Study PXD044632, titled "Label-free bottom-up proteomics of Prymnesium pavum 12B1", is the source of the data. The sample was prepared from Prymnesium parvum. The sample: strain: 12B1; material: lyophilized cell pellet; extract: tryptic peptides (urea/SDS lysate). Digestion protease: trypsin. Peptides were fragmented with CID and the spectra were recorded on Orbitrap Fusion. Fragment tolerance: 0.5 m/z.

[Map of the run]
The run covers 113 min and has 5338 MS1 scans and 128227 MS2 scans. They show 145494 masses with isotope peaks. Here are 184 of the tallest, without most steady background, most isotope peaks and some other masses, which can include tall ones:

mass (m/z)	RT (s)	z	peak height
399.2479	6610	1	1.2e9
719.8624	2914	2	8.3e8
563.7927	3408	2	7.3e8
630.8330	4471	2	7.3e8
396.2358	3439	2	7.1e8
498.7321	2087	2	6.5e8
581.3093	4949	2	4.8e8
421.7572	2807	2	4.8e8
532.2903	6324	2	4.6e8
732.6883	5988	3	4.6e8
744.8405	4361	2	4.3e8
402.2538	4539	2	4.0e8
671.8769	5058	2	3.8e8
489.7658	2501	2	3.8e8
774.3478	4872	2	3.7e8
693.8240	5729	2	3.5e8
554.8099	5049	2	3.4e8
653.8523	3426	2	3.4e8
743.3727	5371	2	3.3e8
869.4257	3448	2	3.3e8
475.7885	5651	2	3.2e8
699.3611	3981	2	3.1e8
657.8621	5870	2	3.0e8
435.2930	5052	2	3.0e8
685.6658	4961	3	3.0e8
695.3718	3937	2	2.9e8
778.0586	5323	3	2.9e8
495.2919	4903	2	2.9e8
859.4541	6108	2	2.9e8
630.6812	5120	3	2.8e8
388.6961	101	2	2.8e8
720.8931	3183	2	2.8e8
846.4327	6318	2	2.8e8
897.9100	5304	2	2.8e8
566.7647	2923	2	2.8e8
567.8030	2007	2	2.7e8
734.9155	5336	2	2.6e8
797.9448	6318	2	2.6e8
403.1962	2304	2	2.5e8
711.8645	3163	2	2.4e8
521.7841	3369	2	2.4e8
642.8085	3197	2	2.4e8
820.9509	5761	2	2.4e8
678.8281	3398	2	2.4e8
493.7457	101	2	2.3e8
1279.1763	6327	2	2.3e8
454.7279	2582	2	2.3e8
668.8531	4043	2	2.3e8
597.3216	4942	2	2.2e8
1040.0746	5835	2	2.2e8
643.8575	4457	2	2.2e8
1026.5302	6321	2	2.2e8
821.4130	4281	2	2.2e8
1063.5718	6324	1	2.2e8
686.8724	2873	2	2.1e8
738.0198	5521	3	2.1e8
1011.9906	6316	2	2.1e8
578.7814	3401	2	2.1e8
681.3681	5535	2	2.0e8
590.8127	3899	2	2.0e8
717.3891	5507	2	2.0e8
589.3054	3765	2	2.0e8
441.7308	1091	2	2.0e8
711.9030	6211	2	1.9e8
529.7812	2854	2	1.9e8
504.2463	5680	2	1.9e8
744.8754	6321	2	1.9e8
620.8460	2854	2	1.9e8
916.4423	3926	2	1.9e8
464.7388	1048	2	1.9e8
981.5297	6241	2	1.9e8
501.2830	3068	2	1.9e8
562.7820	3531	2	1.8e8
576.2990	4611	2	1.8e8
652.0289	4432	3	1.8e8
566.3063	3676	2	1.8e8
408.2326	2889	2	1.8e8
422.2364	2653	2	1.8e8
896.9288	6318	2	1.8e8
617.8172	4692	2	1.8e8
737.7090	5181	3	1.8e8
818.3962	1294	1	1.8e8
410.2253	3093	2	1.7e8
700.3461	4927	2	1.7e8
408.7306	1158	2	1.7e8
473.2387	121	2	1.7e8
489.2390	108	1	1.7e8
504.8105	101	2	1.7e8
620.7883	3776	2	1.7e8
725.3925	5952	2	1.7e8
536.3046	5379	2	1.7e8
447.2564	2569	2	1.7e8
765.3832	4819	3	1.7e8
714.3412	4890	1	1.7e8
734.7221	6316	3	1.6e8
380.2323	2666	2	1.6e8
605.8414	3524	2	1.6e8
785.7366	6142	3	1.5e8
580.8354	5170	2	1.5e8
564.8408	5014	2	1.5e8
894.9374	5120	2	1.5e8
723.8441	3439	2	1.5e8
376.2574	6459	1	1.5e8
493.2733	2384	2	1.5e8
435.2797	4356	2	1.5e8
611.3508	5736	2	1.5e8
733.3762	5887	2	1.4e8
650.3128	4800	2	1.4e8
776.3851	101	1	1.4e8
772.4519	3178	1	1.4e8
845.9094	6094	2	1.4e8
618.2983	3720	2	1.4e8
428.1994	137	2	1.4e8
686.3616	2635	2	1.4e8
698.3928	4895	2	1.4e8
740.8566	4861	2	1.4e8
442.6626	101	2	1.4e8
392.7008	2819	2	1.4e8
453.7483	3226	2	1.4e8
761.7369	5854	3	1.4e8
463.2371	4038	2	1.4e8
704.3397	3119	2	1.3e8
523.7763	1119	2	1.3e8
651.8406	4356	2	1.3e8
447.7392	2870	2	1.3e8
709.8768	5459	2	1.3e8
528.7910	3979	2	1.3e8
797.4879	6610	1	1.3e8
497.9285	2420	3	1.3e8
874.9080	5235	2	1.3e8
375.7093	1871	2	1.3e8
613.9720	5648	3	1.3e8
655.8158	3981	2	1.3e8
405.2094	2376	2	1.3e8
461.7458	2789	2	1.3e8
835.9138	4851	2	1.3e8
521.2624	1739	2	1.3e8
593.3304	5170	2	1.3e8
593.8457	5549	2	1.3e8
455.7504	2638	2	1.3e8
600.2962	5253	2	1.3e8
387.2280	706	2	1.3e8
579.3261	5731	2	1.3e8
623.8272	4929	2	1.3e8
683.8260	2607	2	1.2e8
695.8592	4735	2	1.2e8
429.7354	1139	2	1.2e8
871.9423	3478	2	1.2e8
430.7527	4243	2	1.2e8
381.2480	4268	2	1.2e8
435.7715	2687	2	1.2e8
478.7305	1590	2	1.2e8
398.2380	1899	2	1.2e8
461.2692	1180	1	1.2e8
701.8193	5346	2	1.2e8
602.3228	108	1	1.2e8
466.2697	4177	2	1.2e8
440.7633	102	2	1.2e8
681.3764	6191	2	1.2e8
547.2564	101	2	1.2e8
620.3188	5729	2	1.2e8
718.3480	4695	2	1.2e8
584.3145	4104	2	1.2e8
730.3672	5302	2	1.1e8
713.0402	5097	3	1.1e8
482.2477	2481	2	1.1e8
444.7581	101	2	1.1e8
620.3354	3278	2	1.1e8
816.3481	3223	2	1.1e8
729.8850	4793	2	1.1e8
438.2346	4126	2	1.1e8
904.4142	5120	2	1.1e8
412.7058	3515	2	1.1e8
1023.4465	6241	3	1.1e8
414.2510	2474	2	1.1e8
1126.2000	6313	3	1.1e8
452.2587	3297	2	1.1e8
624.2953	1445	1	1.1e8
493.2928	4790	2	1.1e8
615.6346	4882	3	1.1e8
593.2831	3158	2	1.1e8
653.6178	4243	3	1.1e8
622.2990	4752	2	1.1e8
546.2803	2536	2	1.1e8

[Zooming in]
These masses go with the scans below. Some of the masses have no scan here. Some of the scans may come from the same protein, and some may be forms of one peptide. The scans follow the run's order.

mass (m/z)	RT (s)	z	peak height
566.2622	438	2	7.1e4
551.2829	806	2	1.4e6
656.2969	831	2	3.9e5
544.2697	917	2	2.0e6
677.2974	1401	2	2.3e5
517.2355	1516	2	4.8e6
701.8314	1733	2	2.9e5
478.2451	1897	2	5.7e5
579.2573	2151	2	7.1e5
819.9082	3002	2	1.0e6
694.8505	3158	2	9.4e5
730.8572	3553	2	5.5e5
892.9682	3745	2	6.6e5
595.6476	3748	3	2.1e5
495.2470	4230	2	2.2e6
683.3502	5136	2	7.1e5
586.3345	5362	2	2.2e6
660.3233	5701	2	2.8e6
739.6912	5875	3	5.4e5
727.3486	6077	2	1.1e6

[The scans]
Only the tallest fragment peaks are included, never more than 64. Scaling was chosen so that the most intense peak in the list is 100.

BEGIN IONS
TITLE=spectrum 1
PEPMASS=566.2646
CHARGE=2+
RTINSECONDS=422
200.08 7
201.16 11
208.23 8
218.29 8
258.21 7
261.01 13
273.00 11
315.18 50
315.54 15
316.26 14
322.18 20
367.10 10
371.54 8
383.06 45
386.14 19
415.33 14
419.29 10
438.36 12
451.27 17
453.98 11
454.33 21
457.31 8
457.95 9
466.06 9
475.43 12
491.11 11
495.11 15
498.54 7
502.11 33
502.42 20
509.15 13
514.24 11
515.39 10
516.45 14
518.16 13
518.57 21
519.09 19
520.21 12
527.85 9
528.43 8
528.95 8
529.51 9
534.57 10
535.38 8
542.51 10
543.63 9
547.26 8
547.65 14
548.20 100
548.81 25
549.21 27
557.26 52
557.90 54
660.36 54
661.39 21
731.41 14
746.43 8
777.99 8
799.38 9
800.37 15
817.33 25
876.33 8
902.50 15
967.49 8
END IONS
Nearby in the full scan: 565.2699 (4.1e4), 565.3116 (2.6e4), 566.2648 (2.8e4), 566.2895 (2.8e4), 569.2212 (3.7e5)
Best candidate: TGASDNEAAPAK
Confidence: 99%
Not ruled out: -
Protein: Centrosomal protein of 162 kDa (AB1Y20_007827, A0AB34IUW9)
Fragment matches:
* 200.08 = y2-H2O
* 201.16 = y2-NH3
* 218.29 = y2
* 315.18 = y3
* 386.14 = y4
* 457.31 = y5
* 557.26 = precursor-H2O++
* 746.43 = b8
* 799.38 = b9-H2O
* 800.37 = b9-NH3
* 817.33 = b9
* 902.50 = y9
* 967.49 = b11-H2O

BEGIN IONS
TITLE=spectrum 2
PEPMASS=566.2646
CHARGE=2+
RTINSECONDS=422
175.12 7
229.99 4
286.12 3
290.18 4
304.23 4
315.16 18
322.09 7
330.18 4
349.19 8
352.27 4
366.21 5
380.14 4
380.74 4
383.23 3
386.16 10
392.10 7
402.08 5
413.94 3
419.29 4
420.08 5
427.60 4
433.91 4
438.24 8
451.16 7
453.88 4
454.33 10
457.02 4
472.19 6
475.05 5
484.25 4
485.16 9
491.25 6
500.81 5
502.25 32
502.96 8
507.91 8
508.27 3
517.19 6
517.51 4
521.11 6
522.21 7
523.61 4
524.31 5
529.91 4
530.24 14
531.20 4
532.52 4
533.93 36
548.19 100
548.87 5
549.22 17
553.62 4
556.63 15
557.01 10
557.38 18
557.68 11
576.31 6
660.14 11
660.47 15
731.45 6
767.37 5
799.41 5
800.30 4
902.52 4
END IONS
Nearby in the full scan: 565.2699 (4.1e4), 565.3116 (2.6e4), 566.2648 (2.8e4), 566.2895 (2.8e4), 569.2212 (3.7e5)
Same precursor as scan 1 and at about the same time. The peaks in common include scan 1's y3, y4 and y9.
Best candidate: TGASDNEAAPAK
Confidence: 70%
Not ruled out: -
Protein: Centrosomal protein of 162 kDa (AB1Y20_007827, A0AB34IUW9), if the peptide is right
Fragment matches:
* 229.99 = b3
* 315.16 = y3
* 386.16 = y4
* 557.38 = precursor-H2O++
* 799.41 = b9-H2O
* 902.52 = y9

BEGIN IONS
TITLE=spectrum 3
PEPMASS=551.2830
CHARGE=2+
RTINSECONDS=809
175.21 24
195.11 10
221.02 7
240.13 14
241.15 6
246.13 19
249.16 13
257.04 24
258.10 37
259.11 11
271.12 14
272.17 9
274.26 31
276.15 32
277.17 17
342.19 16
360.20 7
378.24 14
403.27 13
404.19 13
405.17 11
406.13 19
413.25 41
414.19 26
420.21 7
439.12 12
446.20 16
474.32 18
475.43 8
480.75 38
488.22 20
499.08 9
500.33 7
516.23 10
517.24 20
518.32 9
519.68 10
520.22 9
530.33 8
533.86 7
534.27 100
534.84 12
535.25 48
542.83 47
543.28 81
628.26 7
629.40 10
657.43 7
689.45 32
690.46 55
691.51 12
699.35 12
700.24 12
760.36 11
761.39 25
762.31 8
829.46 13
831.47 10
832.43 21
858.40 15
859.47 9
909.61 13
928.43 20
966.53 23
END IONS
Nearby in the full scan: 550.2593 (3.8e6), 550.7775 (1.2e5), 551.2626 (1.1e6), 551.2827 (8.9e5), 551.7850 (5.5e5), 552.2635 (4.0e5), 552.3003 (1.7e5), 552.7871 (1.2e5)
Best candidate: AAQAASQAEVR
Confidence: 99%
Not ruled out: -
Protein: Centrosomal protein of 162 kDa (AB1Y20_007827, A0AB34IUW9)
Fragment matches:
* 175.21 = y1
* 271.12 = b3
* 274.26 = y2
* 342.19 = b4
* 403.27 = y3
* 413.25 = b5
* 474.32 = y4
* 500.33 = b6
* 628.26 = b7
* 689.45 = y6
* 699.35 = b8
* 760.36 = y7
* 831.47 = y8

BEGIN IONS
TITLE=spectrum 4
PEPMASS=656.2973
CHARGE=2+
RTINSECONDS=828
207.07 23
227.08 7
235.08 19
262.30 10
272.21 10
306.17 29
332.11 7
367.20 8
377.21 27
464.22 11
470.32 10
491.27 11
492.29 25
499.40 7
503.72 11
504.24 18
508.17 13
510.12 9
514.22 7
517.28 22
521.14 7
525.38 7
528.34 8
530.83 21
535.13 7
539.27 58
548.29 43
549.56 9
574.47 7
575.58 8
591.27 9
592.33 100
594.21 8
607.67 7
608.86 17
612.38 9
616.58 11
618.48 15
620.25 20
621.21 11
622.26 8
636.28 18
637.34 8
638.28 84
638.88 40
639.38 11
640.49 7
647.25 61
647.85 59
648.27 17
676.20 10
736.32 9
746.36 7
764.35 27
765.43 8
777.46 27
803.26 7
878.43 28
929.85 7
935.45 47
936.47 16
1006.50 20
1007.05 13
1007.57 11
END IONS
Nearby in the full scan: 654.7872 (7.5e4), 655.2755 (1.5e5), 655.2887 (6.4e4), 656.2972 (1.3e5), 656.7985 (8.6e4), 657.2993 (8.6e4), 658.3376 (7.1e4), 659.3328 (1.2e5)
Best candidate: AYAAGTTQGNDSR
Confidence: 99%
Not ruled out: -
Protein: Uncharacterized protein (AB1Y20_011194, A0AB34INW5)
Fragment matches:
* 207.07 = a2
* 235.08 = b2
* 262.30 = y2
* 306.17 = b3
* 377.21 = y3 or b4
* 491.27 = y4
* 503.72 = y10++
* 517.28 = b6-H2O
* 539.27 = y11++
* 548.29 = y5
* 636.28 = b7
* 637.34 = b7 iso1
* 647.25 = precursor-H2O++
* 676.20 = y6
* 746.36 = b8-H2O
* 764.35 = b8
* 765.43 = b8 iso1
* 777.46 = y7
* 803.26 = b9-H2O
* 878.43 = y8
* 935.45 = y9
* 936.47 = y9 iso1
* 1006.50 = y10

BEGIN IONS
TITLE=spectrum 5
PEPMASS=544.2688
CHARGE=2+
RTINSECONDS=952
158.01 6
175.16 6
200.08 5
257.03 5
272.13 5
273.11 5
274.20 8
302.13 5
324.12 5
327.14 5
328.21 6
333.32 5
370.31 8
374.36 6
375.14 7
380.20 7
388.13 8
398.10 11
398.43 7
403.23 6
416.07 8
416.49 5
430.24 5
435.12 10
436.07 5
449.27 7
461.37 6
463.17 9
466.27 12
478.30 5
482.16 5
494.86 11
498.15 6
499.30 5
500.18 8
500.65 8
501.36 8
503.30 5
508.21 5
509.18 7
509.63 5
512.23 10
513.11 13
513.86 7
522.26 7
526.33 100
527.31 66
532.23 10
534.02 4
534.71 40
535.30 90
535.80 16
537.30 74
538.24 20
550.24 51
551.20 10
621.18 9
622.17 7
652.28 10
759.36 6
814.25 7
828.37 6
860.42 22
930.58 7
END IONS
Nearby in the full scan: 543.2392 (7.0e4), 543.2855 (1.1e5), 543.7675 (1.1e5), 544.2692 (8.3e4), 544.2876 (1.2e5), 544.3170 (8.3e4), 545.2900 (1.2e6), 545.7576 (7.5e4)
Best candidate: RYDDAPPPR as its M+1 isotope
Confidence: 98%
Not ruled out: -
Protein: RRM domain-containing protein (AB1Y20_004544, A0AB34IWR7)
Fragment matches:
* 158.01 = y1-NH3
* 175.16 = y1
* 272.13 = y2
* 302.13 = b2-H2O
* 435.12 = b3
* 449.27 = y4-NH3
* 466.27 = y4
* 532.23 = b4-H2O
* 534.71 = precursor-H2O++
* 537.30 = y5
* 538.24 = y5 iso1
* 550.24 = b4
* 551.20 = b4 iso1
* 621.18 = b5
* 652.28 = y6

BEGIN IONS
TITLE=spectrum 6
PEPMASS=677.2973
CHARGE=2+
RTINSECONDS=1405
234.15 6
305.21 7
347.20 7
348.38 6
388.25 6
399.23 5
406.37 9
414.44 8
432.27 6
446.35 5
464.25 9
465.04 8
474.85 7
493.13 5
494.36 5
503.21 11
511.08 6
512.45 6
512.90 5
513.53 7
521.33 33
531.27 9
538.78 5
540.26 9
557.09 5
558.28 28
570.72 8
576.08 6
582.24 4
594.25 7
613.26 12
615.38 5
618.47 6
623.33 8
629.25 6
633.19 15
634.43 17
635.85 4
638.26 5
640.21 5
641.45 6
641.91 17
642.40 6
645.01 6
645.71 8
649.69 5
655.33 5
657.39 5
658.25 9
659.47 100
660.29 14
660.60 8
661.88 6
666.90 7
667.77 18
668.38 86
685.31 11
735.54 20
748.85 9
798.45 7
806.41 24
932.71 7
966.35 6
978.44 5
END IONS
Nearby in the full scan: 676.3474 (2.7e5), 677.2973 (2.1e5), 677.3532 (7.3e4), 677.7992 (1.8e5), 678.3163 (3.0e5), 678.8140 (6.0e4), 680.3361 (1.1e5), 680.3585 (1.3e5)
Best candidate: QGSDC(cam)ATIDTASK
Confidence: 99%
Not ruled out: -
Protein: Uncharacterized protein (AB1Y20_011194, A0AB34INW5)
Fragment matches:
* 234.15 = y2
* 305.21 = y3
* 406.37 = y4
* 503.21 = y5-H2O
* 521.33 = y5
* 531.27 = b5-NH3
* 613.26 = y12++
* 634.43 = y6
* 668.38 = precursor-H2O++
* 735.54 = y7
* 806.41 = y8

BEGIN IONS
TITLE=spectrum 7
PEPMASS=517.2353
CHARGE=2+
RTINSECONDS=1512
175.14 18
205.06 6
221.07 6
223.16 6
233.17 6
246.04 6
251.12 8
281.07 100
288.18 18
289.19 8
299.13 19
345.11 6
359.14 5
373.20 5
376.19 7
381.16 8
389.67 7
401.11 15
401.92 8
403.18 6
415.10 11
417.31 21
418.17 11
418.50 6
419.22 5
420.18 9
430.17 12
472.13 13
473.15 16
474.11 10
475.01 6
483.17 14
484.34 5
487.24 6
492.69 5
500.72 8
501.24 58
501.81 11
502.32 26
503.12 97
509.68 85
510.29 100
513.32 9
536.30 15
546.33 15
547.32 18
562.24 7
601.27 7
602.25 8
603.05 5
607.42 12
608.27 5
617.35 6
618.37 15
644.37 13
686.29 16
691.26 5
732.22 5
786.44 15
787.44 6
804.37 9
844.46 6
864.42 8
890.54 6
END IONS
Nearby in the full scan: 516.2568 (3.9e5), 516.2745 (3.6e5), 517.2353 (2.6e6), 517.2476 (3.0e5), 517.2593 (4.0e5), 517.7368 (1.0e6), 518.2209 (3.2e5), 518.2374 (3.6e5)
Best candidate: unknown

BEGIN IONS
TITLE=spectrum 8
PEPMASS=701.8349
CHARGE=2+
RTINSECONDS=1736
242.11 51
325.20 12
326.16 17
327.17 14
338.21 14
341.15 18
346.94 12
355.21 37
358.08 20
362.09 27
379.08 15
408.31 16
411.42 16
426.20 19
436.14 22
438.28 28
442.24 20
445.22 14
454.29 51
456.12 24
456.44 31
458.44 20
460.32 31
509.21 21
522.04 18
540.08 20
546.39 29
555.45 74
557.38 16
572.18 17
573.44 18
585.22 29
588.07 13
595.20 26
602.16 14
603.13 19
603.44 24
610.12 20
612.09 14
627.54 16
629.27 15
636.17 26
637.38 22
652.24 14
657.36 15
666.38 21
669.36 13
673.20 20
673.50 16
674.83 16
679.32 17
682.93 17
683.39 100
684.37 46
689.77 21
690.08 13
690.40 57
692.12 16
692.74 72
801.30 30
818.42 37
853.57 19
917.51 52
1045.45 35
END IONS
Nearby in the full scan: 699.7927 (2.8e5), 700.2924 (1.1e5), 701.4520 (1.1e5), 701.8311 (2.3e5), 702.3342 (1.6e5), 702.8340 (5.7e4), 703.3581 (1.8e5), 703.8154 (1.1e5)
Best candidate: MPEQVQSGPSTGGK
Confidence: 90%
Not ruled out: -
Protein: FHA domain-containing protein (AB1Y20_002213, A0AB34J8A5)
Fragment matches:
* 358.08 = b3
* 362.09 = y4
* 546.39 = y6
* 557.38 = a5
* 585.22 = b5
* 588.07 = y12++
* 603.44 = y7
* 690.40 = y8
* 692.74 = precursor-H2O++
* 818.42 = y9
* 917.51 = y10
* 1045.45 = y11

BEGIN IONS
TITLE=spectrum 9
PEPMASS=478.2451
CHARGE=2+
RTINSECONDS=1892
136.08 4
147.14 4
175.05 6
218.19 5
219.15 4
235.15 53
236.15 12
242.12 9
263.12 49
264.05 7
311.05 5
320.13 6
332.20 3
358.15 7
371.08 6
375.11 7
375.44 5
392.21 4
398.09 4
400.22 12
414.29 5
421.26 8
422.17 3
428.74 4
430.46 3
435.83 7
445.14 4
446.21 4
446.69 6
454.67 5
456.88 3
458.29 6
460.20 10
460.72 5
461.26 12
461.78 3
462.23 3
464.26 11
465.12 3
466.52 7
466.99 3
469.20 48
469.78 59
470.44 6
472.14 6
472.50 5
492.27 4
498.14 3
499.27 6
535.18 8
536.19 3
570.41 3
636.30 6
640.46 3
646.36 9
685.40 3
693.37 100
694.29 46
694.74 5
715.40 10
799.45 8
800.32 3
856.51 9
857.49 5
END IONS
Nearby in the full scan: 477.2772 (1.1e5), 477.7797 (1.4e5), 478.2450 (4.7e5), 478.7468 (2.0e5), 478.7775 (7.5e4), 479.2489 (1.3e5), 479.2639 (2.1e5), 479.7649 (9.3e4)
Best candidate: VYGTAPYGK
Confidence: 99%
Not ruled out: -
Protein: Cupin type-1 domain-containing protein (AB1Y20_016033, A0AB34K2E6)
Fragment matches:
* 136.08 = imm(Y)
* 147.14 = y1
* 235.15 = a2
* 263.12 = b2
* 320.13 = b3
* 421.26 = b4
* 446.21 = y4-H2O
* 464.26 = y4
* 465.12 = y4 iso1
* 469.20 = precursor-H2O++
* 492.27 = b5
* 636.30 = y6
* 693.37 = y7
* 694.29 = y7 iso1
* 856.51 = y8
* 857.49 = y8 iso1

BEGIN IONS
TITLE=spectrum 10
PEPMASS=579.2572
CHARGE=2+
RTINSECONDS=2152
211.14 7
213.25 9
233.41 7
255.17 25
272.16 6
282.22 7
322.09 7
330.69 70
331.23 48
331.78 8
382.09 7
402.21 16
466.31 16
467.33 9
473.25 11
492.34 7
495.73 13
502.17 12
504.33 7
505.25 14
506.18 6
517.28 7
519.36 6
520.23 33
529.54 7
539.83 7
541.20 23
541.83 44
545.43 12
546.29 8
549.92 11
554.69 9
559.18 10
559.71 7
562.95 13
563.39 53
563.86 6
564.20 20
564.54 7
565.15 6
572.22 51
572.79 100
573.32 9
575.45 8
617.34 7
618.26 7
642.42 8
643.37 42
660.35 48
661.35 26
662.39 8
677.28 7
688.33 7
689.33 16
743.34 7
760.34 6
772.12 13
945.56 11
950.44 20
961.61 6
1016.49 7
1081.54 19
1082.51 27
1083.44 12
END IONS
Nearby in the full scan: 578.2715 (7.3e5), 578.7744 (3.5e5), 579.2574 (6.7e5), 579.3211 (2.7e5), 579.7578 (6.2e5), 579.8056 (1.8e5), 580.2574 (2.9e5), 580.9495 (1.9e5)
Best candidate: unassigned

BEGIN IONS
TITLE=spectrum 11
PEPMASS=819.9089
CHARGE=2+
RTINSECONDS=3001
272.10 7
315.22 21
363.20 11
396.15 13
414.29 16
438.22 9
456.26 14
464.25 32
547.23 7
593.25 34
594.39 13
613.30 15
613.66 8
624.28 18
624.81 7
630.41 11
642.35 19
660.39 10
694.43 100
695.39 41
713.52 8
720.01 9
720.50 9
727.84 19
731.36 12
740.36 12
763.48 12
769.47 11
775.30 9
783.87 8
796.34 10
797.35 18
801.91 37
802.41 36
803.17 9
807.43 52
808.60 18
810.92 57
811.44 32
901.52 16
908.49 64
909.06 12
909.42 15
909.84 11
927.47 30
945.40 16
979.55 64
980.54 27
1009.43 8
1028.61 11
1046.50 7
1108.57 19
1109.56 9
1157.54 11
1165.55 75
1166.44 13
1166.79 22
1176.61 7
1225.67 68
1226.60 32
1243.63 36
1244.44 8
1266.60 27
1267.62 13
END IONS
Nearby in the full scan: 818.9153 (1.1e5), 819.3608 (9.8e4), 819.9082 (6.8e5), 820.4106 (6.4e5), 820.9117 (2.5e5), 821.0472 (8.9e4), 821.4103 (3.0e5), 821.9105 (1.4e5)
Best candidate: LASTTGEATLTETTSR
Confidence: 99%
Not ruled out: -
Protein: Centrosomal protein of 162 kDa (AB1Y20_007827, A0AB34IUW9)
Fragment matches:
* 272.10 = b3
* 363.20 = y3
* 456.26 = b5-H2O
* 464.25 = y4
* 593.25 = y5
* 594.39 = y5 iso1
* 624.81 = y12-H2O++
* 642.35 = b7-H2O
* 660.39 = b7
* 694.43 = y6
* 695.39 = y6 iso1
* 713.52 = b8-H2O
* 727.84 = y14++
* 731.36 = b8
* 763.48 = y15++
* 807.43 = y7
* 808.60 = y7 iso1
* 810.92 = precursor-H2O++
* 908.49 = y8
* 927.47 = b10-H2O
* 945.40 = b10
* 979.55 = y9
* 980.54 = y9 iso1
* 1028.61 = b11-H2O
* 1046.50 = b11
* 1108.57 = y10
* 1109.56 = y10 iso1
* 1157.54 = b12-H2O
* 1165.55 = y11
* 1166.44 = y11 iso1
* 1266.60 = y12
* 1267.62 = y12 iso1

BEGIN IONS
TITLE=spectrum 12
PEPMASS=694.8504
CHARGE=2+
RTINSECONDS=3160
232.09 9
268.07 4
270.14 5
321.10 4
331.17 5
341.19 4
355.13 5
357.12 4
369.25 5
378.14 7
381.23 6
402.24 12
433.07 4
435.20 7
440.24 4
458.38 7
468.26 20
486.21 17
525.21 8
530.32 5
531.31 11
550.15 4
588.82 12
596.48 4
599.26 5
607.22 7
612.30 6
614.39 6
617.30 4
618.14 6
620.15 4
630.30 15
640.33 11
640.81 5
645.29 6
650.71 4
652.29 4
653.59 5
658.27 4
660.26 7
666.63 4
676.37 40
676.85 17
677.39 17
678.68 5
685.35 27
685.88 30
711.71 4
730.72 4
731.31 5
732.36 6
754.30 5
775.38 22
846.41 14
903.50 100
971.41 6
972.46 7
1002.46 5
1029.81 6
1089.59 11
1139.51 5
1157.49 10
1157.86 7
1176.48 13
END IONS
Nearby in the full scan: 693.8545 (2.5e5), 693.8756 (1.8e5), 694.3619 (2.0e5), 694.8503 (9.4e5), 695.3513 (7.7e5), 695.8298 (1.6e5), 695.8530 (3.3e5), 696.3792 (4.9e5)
Best candidate: VLSSVGADEEAVGR
Confidence: 99%
Not ruled out: -
Protein: Protein xylosyltransferase (AB1Y20_010865, A0AB34ISM2)
Fragment matches:
* 232.09 = y2
* 331.17 = y3
* 369.25 = b4-H2O
* 402.24 = y4
* 458.38 = a5
* 468.26 = b5-H2O
* 486.21 = b5
* 525.21 = b6-H2O
* 531.31 = y5
* 588.82 = y12++
* 596.48 = b7-H2O
* 614.39 = b7
* 660.26 = y6
* 685.88 = precursor-H2O++
* 775.38 = y7
* 846.41 = y8
* 903.50 = y9
* 1002.46 = y10
* 1089.59 = y11
* 1139.51 = b12-H2O
* 1157.49 = b12
* 1176.48 = y12

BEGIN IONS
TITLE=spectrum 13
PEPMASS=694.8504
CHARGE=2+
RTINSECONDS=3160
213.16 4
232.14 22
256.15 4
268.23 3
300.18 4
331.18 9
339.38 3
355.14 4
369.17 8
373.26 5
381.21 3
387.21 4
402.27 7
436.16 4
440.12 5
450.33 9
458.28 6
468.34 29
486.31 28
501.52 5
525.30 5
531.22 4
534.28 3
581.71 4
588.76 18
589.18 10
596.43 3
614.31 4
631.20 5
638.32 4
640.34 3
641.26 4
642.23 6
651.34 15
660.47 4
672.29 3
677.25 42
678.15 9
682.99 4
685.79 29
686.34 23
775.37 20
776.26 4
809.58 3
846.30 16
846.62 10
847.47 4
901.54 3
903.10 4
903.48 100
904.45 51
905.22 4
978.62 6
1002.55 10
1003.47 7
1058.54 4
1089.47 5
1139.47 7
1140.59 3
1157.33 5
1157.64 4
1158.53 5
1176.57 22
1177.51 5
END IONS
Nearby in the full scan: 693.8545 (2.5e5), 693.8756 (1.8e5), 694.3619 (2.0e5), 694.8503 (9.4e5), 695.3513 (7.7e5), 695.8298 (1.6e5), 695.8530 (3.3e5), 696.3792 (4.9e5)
Same precursor as scan 12 and at about the same time. Shared peaks include scan 12's y6, y7, y8, y9, y10, y11, y12 and y12++.
Best candidate: VLSSVGADEEAVGR
Confidence: 99%
Not ruled out: -
Protein: Protein xylosyltransferase (AB1Y20_010865, A0AB34ISM2)
Fragment matches:
* 213.16 = b2
* 232.14 = y2
* 300.18 = b3
* 331.18 = y3
* 369.17 = b4-H2O
* 387.21 = b4
* 402.27 = y4
* 458.28 = a5
* 468.34 = b5-H2O
* 486.31 = b5
* 525.30 = b6-H2O
* 531.22 = y5
* 588.76 = y12++
* 596.43 = b7-H2O
* 614.31 = b7
* 660.47 = y6
* 685.79 = precursor-H2O++
* 775.37 = y7
* 776.26 = y7 iso1
* 846.30 = y8
* 903.48 = y9
* 904.45 = y9 iso1
* 1002.55 = y10
* 1003.47 = y10 iso1
* 1058.54 = b11
* 1089.47 = y11
* 1157.64 = b12
* 1158.53 = y12-H2O
* 1176.57 = y12
* 1177.51 = y12 iso1

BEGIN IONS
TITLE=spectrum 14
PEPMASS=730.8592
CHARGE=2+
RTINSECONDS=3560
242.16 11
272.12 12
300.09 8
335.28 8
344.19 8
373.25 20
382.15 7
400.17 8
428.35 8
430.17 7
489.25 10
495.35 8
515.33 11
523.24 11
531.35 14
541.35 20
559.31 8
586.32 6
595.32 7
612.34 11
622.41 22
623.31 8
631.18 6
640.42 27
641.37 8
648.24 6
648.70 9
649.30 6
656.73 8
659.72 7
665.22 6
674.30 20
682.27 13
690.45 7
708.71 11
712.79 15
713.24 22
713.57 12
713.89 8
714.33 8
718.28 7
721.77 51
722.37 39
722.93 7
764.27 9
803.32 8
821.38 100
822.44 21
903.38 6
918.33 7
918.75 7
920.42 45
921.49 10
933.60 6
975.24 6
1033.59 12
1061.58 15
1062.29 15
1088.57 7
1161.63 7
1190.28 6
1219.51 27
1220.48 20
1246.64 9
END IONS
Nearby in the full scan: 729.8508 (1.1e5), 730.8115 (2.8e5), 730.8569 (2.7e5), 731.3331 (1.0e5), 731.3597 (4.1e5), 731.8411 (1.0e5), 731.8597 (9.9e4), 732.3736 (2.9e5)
Best candidate: LGEGALVGDC(cam)TVNR
Confidence: 99%
Not ruled out: -
Protein: Uncharacterized protein (AB1Y20_011194, A0AB34INW5)
Fragment matches:
* 272.12 = a3 or y2-NH3
* 300.09 = b3
* 400.17 = a5
* 428.35 = b5
* 489.25 = y4
* 523.24 = b6-H2O
* 541.35 = b6
* 622.41 = b7-H2O
* 623.31 = b7-H2O iso1
* 640.42 = b7
* 641.37 = b7 iso1
* 649.30 = y5
* 674.30 = y13++
* 721.77 = precursor-H2O++
* 764.27 = y6
* 821.38 = y7
* 822.44 = y7 iso1
* 903.38 = y8-NH3
* 920.42 = y8
* 921.49 = y8 iso1
* 1033.59 = y9
* 1161.63 = y11

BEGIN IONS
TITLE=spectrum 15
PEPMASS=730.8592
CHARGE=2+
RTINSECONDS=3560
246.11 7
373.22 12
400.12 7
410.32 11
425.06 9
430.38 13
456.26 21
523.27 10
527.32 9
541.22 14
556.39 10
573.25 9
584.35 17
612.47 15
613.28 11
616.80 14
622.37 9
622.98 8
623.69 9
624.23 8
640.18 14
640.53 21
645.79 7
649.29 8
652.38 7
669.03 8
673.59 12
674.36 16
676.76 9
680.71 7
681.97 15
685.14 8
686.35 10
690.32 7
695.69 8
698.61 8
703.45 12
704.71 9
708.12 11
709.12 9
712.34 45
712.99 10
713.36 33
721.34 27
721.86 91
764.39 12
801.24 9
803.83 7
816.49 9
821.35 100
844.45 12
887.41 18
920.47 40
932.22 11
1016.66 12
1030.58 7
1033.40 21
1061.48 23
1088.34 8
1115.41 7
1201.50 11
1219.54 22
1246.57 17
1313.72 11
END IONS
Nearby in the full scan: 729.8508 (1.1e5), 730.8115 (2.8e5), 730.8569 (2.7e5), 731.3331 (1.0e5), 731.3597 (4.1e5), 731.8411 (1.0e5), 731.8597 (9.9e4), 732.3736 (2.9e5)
The same precursor as scan 14 and at about the same time. Recurring here: scan 14's b6, b7, y5, y6, y7, y8, y9 and y13++.
Best candidate: LGEGALVGDC(cam)TVNR
Confidence: 99%
Not ruled out: -
Protein: Uncharacterized protein (AB1Y20_011194, A0AB34INW5)
Fragment matches:
* 400.12 = a5
* 410.32 = b5-H2O
* 523.27 = b6-H2O
* 541.22 = b6
* 622.37 = b7-H2O
* 640.53 = b7
* 645.79 = y12++
* 649.29 = y5
* 674.36 = y13++
* 721.86 = precursor-H2O++
* 764.39 = y6
* 821.35 = y7
* 920.47 = y8
* 1033.40 = y9

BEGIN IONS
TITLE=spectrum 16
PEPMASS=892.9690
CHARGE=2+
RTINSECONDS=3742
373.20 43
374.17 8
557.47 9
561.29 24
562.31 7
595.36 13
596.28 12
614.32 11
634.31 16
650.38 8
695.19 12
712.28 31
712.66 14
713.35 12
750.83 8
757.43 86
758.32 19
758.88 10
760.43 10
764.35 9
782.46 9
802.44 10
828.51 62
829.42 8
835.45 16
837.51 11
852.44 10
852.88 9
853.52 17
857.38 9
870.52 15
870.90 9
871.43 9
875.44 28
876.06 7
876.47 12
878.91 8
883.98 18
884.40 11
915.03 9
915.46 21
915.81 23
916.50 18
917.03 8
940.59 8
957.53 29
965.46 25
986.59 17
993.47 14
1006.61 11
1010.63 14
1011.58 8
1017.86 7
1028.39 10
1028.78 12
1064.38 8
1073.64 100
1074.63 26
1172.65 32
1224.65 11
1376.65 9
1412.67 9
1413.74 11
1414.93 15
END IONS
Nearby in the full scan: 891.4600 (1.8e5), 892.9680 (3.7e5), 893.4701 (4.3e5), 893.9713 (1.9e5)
Best candidate: SAVLNQVSASAPVSTPEK
Confidence: 99%
Not ruled out: -
Protein: Uncharacterized protein (AB1Y20_011194, A0AB34INW5)
Fragment matches:
* 373.20 = y3
* 374.17 = y3 iso1
* 561.29 = y5
* 562.31 = y5 iso1
* 595.36 = b6-H2O
* 712.28 = b7
* 757.43 = y7
* 758.32 = y7 iso1
* 782.46 = b8-NH3
* 828.51 = y8
* 829.42 = y8 iso1
* 852.44 = b9-H2O
* 853.52 = b9-NH3
* 870.52 = b9
* 883.98 = precursor-H2O++
* 915.46 = y9
* 940.59 = b10-NH3
* 957.53 = b10
* 986.59 = y10
* 1010.63 = b11-H2O
* 1073.64 = y11
* 1074.63 = y11 iso1
* 1172.65 = y12
* 1224.65 = b13
* 1412.67 = b15

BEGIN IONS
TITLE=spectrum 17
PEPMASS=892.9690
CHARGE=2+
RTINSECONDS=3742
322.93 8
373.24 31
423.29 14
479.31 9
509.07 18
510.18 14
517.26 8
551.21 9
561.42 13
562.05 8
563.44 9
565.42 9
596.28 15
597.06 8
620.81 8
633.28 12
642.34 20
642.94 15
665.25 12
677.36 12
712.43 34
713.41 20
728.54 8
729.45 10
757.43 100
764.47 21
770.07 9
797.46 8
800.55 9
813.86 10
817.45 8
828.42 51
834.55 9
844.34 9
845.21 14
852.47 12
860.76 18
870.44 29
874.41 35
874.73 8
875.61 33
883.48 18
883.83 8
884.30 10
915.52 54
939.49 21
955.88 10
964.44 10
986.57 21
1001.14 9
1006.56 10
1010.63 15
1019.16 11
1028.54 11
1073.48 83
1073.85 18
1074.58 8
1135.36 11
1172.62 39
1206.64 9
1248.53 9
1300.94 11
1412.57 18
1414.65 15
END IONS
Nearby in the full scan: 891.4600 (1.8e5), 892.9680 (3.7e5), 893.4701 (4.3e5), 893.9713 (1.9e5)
Same precursor as scan 16 and at about the same time. Shared peaks include that scan's y3, y5, y7, y8, y9, y10, y11 and y12.
Best candidate: SAVLNQVSASAPVSTPEK
Confidence: 99%
Not ruled out: -
Protein: Uncharacterized protein (AB1Y20_011194, A0AB34INW5)
Fragment matches:
* 373.24 = y3
* 561.42 = y5
* 596.28 = b6-NH3
* 712.43 = b7
* 713.41 = b7 iso1
* 757.43 = y7
* 764.47 = y15++
* 828.42 = y8
* 852.47 = b9-H2O
* 870.44 = b9
* 915.52 = y9
* 939.49 = b10-H2O
* 986.57 = y10
* 1010.63 = b11-H2O
* 1028.54 = b11
* 1073.48 = y11
* 1172.62 = y12
* 1206.64 = b13-H2O
* 1414.65 = y14

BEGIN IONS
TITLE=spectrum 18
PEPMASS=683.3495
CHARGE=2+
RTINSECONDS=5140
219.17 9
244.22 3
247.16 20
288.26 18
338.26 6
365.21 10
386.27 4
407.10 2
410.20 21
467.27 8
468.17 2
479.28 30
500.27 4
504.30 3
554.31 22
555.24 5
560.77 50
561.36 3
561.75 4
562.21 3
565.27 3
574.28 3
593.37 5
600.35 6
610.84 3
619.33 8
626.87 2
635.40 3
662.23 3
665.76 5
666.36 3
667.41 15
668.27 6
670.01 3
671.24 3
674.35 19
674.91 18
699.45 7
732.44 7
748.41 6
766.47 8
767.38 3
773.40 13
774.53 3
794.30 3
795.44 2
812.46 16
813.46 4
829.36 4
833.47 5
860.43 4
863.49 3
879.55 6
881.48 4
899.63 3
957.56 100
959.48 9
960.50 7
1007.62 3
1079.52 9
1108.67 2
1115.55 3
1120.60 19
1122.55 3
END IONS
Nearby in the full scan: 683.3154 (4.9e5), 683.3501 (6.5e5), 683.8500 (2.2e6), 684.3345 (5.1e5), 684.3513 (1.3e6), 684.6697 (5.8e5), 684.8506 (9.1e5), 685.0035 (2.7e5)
Best candidate: DAATQLVLSEYR
Confidence: 99%
Not ruled out: -
Protein: Uncharacterized protein (AB1Y20_011194, A0AB34INW5)
Fragment matches:
* 338.26 = y2
* 467.27 = y3
* 468.17 = y3 iso1
* 504.30 = y8++
* 554.31 = y4
* 555.24 = y4 iso1
* 600.35 = b6
* 667.41 = y5
* 668.27 = y5 iso1
* 674.35 = precursor-H2O++
* 699.45 = b7
* 748.41 = y6-H2O
* 766.47 = y6
* 767.38 = y6 iso1
* 812.46 = b8
* 813.46 = b8 iso1
* 879.55 = y7
* 881.48 = b9-H2O
* 899.63 = b9
* 1007.62 = y8
* 1108.67 = y9

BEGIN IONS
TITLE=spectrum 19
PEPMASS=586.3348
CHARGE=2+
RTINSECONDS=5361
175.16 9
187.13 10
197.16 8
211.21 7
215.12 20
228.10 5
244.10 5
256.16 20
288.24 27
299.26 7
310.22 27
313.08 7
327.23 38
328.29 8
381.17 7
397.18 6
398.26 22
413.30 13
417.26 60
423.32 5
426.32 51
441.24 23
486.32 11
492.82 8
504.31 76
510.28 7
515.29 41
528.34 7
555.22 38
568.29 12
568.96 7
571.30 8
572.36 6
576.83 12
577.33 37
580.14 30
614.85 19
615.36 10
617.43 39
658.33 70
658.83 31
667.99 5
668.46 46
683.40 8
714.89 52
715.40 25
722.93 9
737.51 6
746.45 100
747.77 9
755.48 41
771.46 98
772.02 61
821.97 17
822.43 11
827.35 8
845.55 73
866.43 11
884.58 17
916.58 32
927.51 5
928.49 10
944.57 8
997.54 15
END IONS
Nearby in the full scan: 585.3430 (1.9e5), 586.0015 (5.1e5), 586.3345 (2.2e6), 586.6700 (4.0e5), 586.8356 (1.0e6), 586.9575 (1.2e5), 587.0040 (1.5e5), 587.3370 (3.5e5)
Best candidate: AALAVELSELR
Confidence: 99%
Not ruled out: -
Protein: Centrosomal protein of 162 kDa (AB1Y20_007827, A0AB34IUW9)
Fragment matches:
* 175.16 = y1
* 228.10 = a3
* 256.16 = b3
* 288.24 = y2
* 299.26 = a4
* 310.22 = b4-NH3
* 327.23 = b4
* 417.26 = y3
* 423.32 = y7++
* 426.32 = b5
* 486.32 = y4-H2O
* 504.31 = y4
* 515.29 = y9++
* 555.22 = b6
* 577.33 = precursor-H2O++
* 617.43 = y5
* 668.46 = b7
* 737.51 = b8-H2O
* 746.45 = y6
* 755.48 = b8
* 827.35 = y7-H2O
* 845.55 = y7
* 866.43 = b9-H2O
* 884.58 = b9
* 916.58 = y8
* 997.54 = b10

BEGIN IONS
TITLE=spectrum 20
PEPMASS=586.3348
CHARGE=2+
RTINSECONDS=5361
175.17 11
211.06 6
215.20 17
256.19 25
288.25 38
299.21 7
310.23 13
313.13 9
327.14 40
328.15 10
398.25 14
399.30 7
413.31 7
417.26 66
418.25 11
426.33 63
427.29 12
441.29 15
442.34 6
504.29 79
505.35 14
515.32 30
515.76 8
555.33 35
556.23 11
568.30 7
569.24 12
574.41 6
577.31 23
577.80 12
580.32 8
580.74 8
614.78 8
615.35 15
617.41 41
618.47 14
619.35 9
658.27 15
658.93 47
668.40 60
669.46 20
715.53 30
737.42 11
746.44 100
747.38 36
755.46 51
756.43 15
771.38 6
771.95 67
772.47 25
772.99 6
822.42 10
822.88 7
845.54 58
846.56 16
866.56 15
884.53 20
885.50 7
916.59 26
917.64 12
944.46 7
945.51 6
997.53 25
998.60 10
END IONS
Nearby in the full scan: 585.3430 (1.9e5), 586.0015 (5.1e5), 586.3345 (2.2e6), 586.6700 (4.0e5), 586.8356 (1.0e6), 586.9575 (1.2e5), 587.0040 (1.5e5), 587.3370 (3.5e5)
Same precursor as scan 19 and at about the same time. Shared peaks include that scan's y2, y3, y4, y5, y6, y7, y8 and y9++.
Best candidate: AALAVELSELR
Confidence: 99%
Not ruled out: -
Protein: Centrosomal protein of 162 kDa (AB1Y20_007827, A0AB34IUW9)
Fragment matches:
* 175.17 = y1
* 256.19 = b3
* 288.25 = y2
* 299.21 = a4
* 310.23 = b4-NH3
* 327.14 = b4
* 417.26 = y3
* 418.25 = y3 iso1
* 426.33 = b5
* 427.29 = b5 iso1
* 504.29 = y4
* 505.35 = y4 iso1
* 515.32 = y9++
* 555.33 = b6
* 556.23 = b6 iso1
* 577.31 = precursor-H2O++
* 617.41 = y5
* 618.47 = y5 iso1
* 668.40 = b7
* 669.46 = b7 iso1
* 737.42 = b8-H2O
* 746.44 = y6
* 747.38 = y6 iso1
* 755.46 = b8
* 756.43 = b8 iso1
* 845.54 = y7
* 846.56 = y7 iso1
* 866.56 = b9-H2O
* 884.53 = b9
* 885.50 = b9 iso1
* 916.59 = y8
* 917.64 = y8 iso1
* 997.53 = b10
* 998.60 = b10 iso1

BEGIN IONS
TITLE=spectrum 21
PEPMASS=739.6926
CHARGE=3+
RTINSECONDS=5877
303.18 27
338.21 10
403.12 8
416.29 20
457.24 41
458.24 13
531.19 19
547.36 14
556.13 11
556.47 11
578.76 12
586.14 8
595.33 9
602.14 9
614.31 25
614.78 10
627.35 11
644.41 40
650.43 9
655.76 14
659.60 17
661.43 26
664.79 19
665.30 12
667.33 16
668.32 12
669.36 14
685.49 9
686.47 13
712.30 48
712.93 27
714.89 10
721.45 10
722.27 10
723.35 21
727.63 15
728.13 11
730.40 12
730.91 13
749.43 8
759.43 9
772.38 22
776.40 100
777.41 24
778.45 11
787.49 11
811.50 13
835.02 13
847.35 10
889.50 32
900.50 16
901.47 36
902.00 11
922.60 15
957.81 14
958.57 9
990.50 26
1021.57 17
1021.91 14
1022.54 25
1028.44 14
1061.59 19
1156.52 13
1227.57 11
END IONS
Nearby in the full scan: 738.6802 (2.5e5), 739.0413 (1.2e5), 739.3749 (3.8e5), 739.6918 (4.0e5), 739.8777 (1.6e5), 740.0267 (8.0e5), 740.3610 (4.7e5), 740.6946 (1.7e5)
Best candidate: AAMEQLQQQQATIDNMLQR
Confidence: 99%
Not ruled out: -
Protein: Centrosomal protein of 162 kDa (AB1Y20_007827, A0AB34IUW9)
Fragment matches:
* 303.18 = y2
* 403.12 = b4
* 416.29 = y3
* 531.19 = b5 or y9++
* 547.36 = y4
* 578.76 = b10++
* 595.33 = y10++
* 614.31 = b11++
* 627.35 = b6-NH3
* 644.41 = b6
* 659.60 = y11++
* 661.43 = y5
* 664.79 = b12++
* 712.30 = b13-H2O++
* 721.45 = b13++
* 723.35 = y12++
* 772.38 = b7
* 776.40 = y6
* 777.41 = y6 iso1
* 787.49 = y13++
* 889.50 = y7
* 900.50 = b8
* 901.47 = b16++
* 990.50 = y8
* 1028.44 = b9
* 1061.59 = y9
* 1156.52 = b10
* 1227.57 = b11

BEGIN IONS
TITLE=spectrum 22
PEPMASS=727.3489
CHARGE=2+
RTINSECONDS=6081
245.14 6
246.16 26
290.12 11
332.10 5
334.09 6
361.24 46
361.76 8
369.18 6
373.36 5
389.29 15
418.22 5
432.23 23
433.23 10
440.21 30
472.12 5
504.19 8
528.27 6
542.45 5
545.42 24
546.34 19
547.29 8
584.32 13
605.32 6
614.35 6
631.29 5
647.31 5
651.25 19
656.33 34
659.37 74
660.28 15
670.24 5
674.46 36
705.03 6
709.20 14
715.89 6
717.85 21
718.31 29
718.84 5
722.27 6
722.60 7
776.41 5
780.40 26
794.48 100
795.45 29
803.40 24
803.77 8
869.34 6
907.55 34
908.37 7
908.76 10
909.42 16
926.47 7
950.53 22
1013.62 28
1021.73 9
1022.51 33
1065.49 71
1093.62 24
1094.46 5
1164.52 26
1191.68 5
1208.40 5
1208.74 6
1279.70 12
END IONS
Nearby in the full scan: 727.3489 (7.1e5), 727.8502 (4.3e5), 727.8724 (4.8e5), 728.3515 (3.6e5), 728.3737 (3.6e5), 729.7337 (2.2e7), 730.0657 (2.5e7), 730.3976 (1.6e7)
Best candidate: AAFVDFEEIADAR
Confidence: 99%
Not ruled out: -
Protein: RRM domain-containing protein (AB1Y20_004544, A0AB34IWR7)
Fragment matches:
* 246.16 = y2
* 290.12 = b3
* 361.24 = y3
* 389.29 = b4
* 432.23 = y4
* 504.19 = b5
* 528.27 = y5-NH3
* 545.42 = y5
* 647.31 = y11-H2O++
* 651.25 = b6
* 656.33 = y11++
* 674.46 = y6
* 718.31 = precursor-H2O++
* 780.40 = b7
* 803.40 = y7
* 909.42 = b8
* 950.53 = y8
* 1022.51 = b9
* 1065.49 = y9
* 1093.62 = b10
* 1094.46 = b10 iso1
* 1164.52 = y10
* 1279.70 = b12

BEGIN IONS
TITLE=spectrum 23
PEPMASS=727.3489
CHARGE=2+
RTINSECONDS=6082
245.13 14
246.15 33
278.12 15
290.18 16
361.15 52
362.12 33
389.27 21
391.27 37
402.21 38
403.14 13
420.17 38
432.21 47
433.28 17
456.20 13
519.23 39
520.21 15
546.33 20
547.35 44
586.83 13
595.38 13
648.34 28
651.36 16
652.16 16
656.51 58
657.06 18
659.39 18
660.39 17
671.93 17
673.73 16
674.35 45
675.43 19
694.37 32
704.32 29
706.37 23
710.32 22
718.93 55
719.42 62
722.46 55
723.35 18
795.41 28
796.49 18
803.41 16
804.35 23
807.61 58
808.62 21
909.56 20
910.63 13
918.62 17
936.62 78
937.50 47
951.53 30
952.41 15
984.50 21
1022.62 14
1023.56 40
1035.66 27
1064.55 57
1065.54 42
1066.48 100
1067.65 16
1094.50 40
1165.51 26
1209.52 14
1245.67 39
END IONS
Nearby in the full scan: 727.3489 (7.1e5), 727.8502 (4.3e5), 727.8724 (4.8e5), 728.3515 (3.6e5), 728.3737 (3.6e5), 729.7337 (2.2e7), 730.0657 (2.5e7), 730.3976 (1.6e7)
The same precursor as scan 22 and at about the same time. Shared peaks include that scan's b6, b9, y2, y3, y4, y6, y7 and y11++.
Best candidate: AAFVDFEEIADAR
Confidence: 99%
Not ruled out: -
Protein: RRM domain-containing protein (AB1Y20_004544, A0AB34IWR7)
Fragment matches:
* 246.15 = y2
* 290.18 = b3
* 361.15 = y3
* 389.27 = b4
* 402.21 = y7++
* 432.21 = y4
* 433.28 = y4 iso1
* 651.36 = b6
* 656.51 = y11++
* 674.35 = y6
* 675.43 = y6 iso1
* 803.41 = y7
* 1022.62 = b9

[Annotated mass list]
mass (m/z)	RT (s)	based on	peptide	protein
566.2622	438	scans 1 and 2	TGASDNEAAPAK	Centrosomal protein of 162 kDa (A0AB34IUW9)
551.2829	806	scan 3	AAQAASQAEVR	Centrosomal protein of 162 kDa (A0AB34IUW9)
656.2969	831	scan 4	AYAAGTTQGNDSR	Uncharacterized protein (A0AB34INW5)
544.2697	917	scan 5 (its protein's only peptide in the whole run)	RYDDAPPPR as its M+1 isotope	RRM domain-containing protein (A0AB34IWR7) (rests on one peptide)
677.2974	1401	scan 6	QGSDC(cam)ATIDTASK	Uncharacterized protein (A0AB34INW5)
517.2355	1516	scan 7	unassigned	-
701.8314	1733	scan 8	MPEQVQSGPSTGGK	FHA domain-containing protein (A0AB34J8A5)
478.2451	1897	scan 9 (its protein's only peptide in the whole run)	VYGTAPYGK	Cupin type-1 domain-containing protein (A0AB34K2E6) (rests on one peptide)
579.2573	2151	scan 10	unassigned	-
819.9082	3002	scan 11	LASTTGEATLTETTSR	Centrosomal protein of 162 kDa (A0AB34IUW9)
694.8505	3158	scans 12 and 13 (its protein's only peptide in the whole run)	VLSSVGADEEAVGR	Protein xylosyltransferase (A0AB34ISM2) (rests on one peptide)
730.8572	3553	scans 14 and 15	LGEGALVGDC(cam)TVNR	Uncharacterized protein (A0AB34INW5)
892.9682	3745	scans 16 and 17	SAVLNQVSASAPVSTPEK	Uncharacterized protein (A0AB34INW5)
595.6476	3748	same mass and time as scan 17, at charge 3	SAVLNQVSASAPVSTPEK	Uncharacterized protein (A0AB34INW5)
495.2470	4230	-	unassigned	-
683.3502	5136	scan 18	DAATQLVLSEYR	Uncharacterized protein (A0AB34INW5)
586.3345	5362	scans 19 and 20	AALAVELSELR	Centrosomal protein of 162 kDa (A0AB34IUW9)
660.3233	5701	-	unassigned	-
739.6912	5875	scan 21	AAMEQLQQQQATIDNMLQR	Centrosomal protein of 162 kDa (A0AB34IUW9)
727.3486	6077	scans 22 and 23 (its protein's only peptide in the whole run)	AAFVDFEEIADAR	RRM domain-containing protein (A0AB34IWR7) (rests on one peptide)

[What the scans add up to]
- Scans 1, 3, 11, 19, 20 and 21: 5 peptides of Centrosomal protein of 162 kDa (AB1Y20_007827, A0AB34IUW9). These scans cover residues 56-67, 102-117, 185-195, 407-417 and 479-497 of its 578 residues. Scan 2 may belong here too.
- Scans 4, 6, 14, 15, 16, 17 and 18: 5 peptides of Uncharacterized protein (AB1Y20_011194, A0AB34INW5). These scans cover residues 95-107, 595-606, 1110-1123, 2778-2790 and 3052-3069 of its 3128 residues.
- Scans 5, 22 and 23: 2 peptides of RRM domain-containing protein (AB1Y20_004544, A0AB34IWR7). These scans cover residues 173-185 and 331-339 of its 383 residues.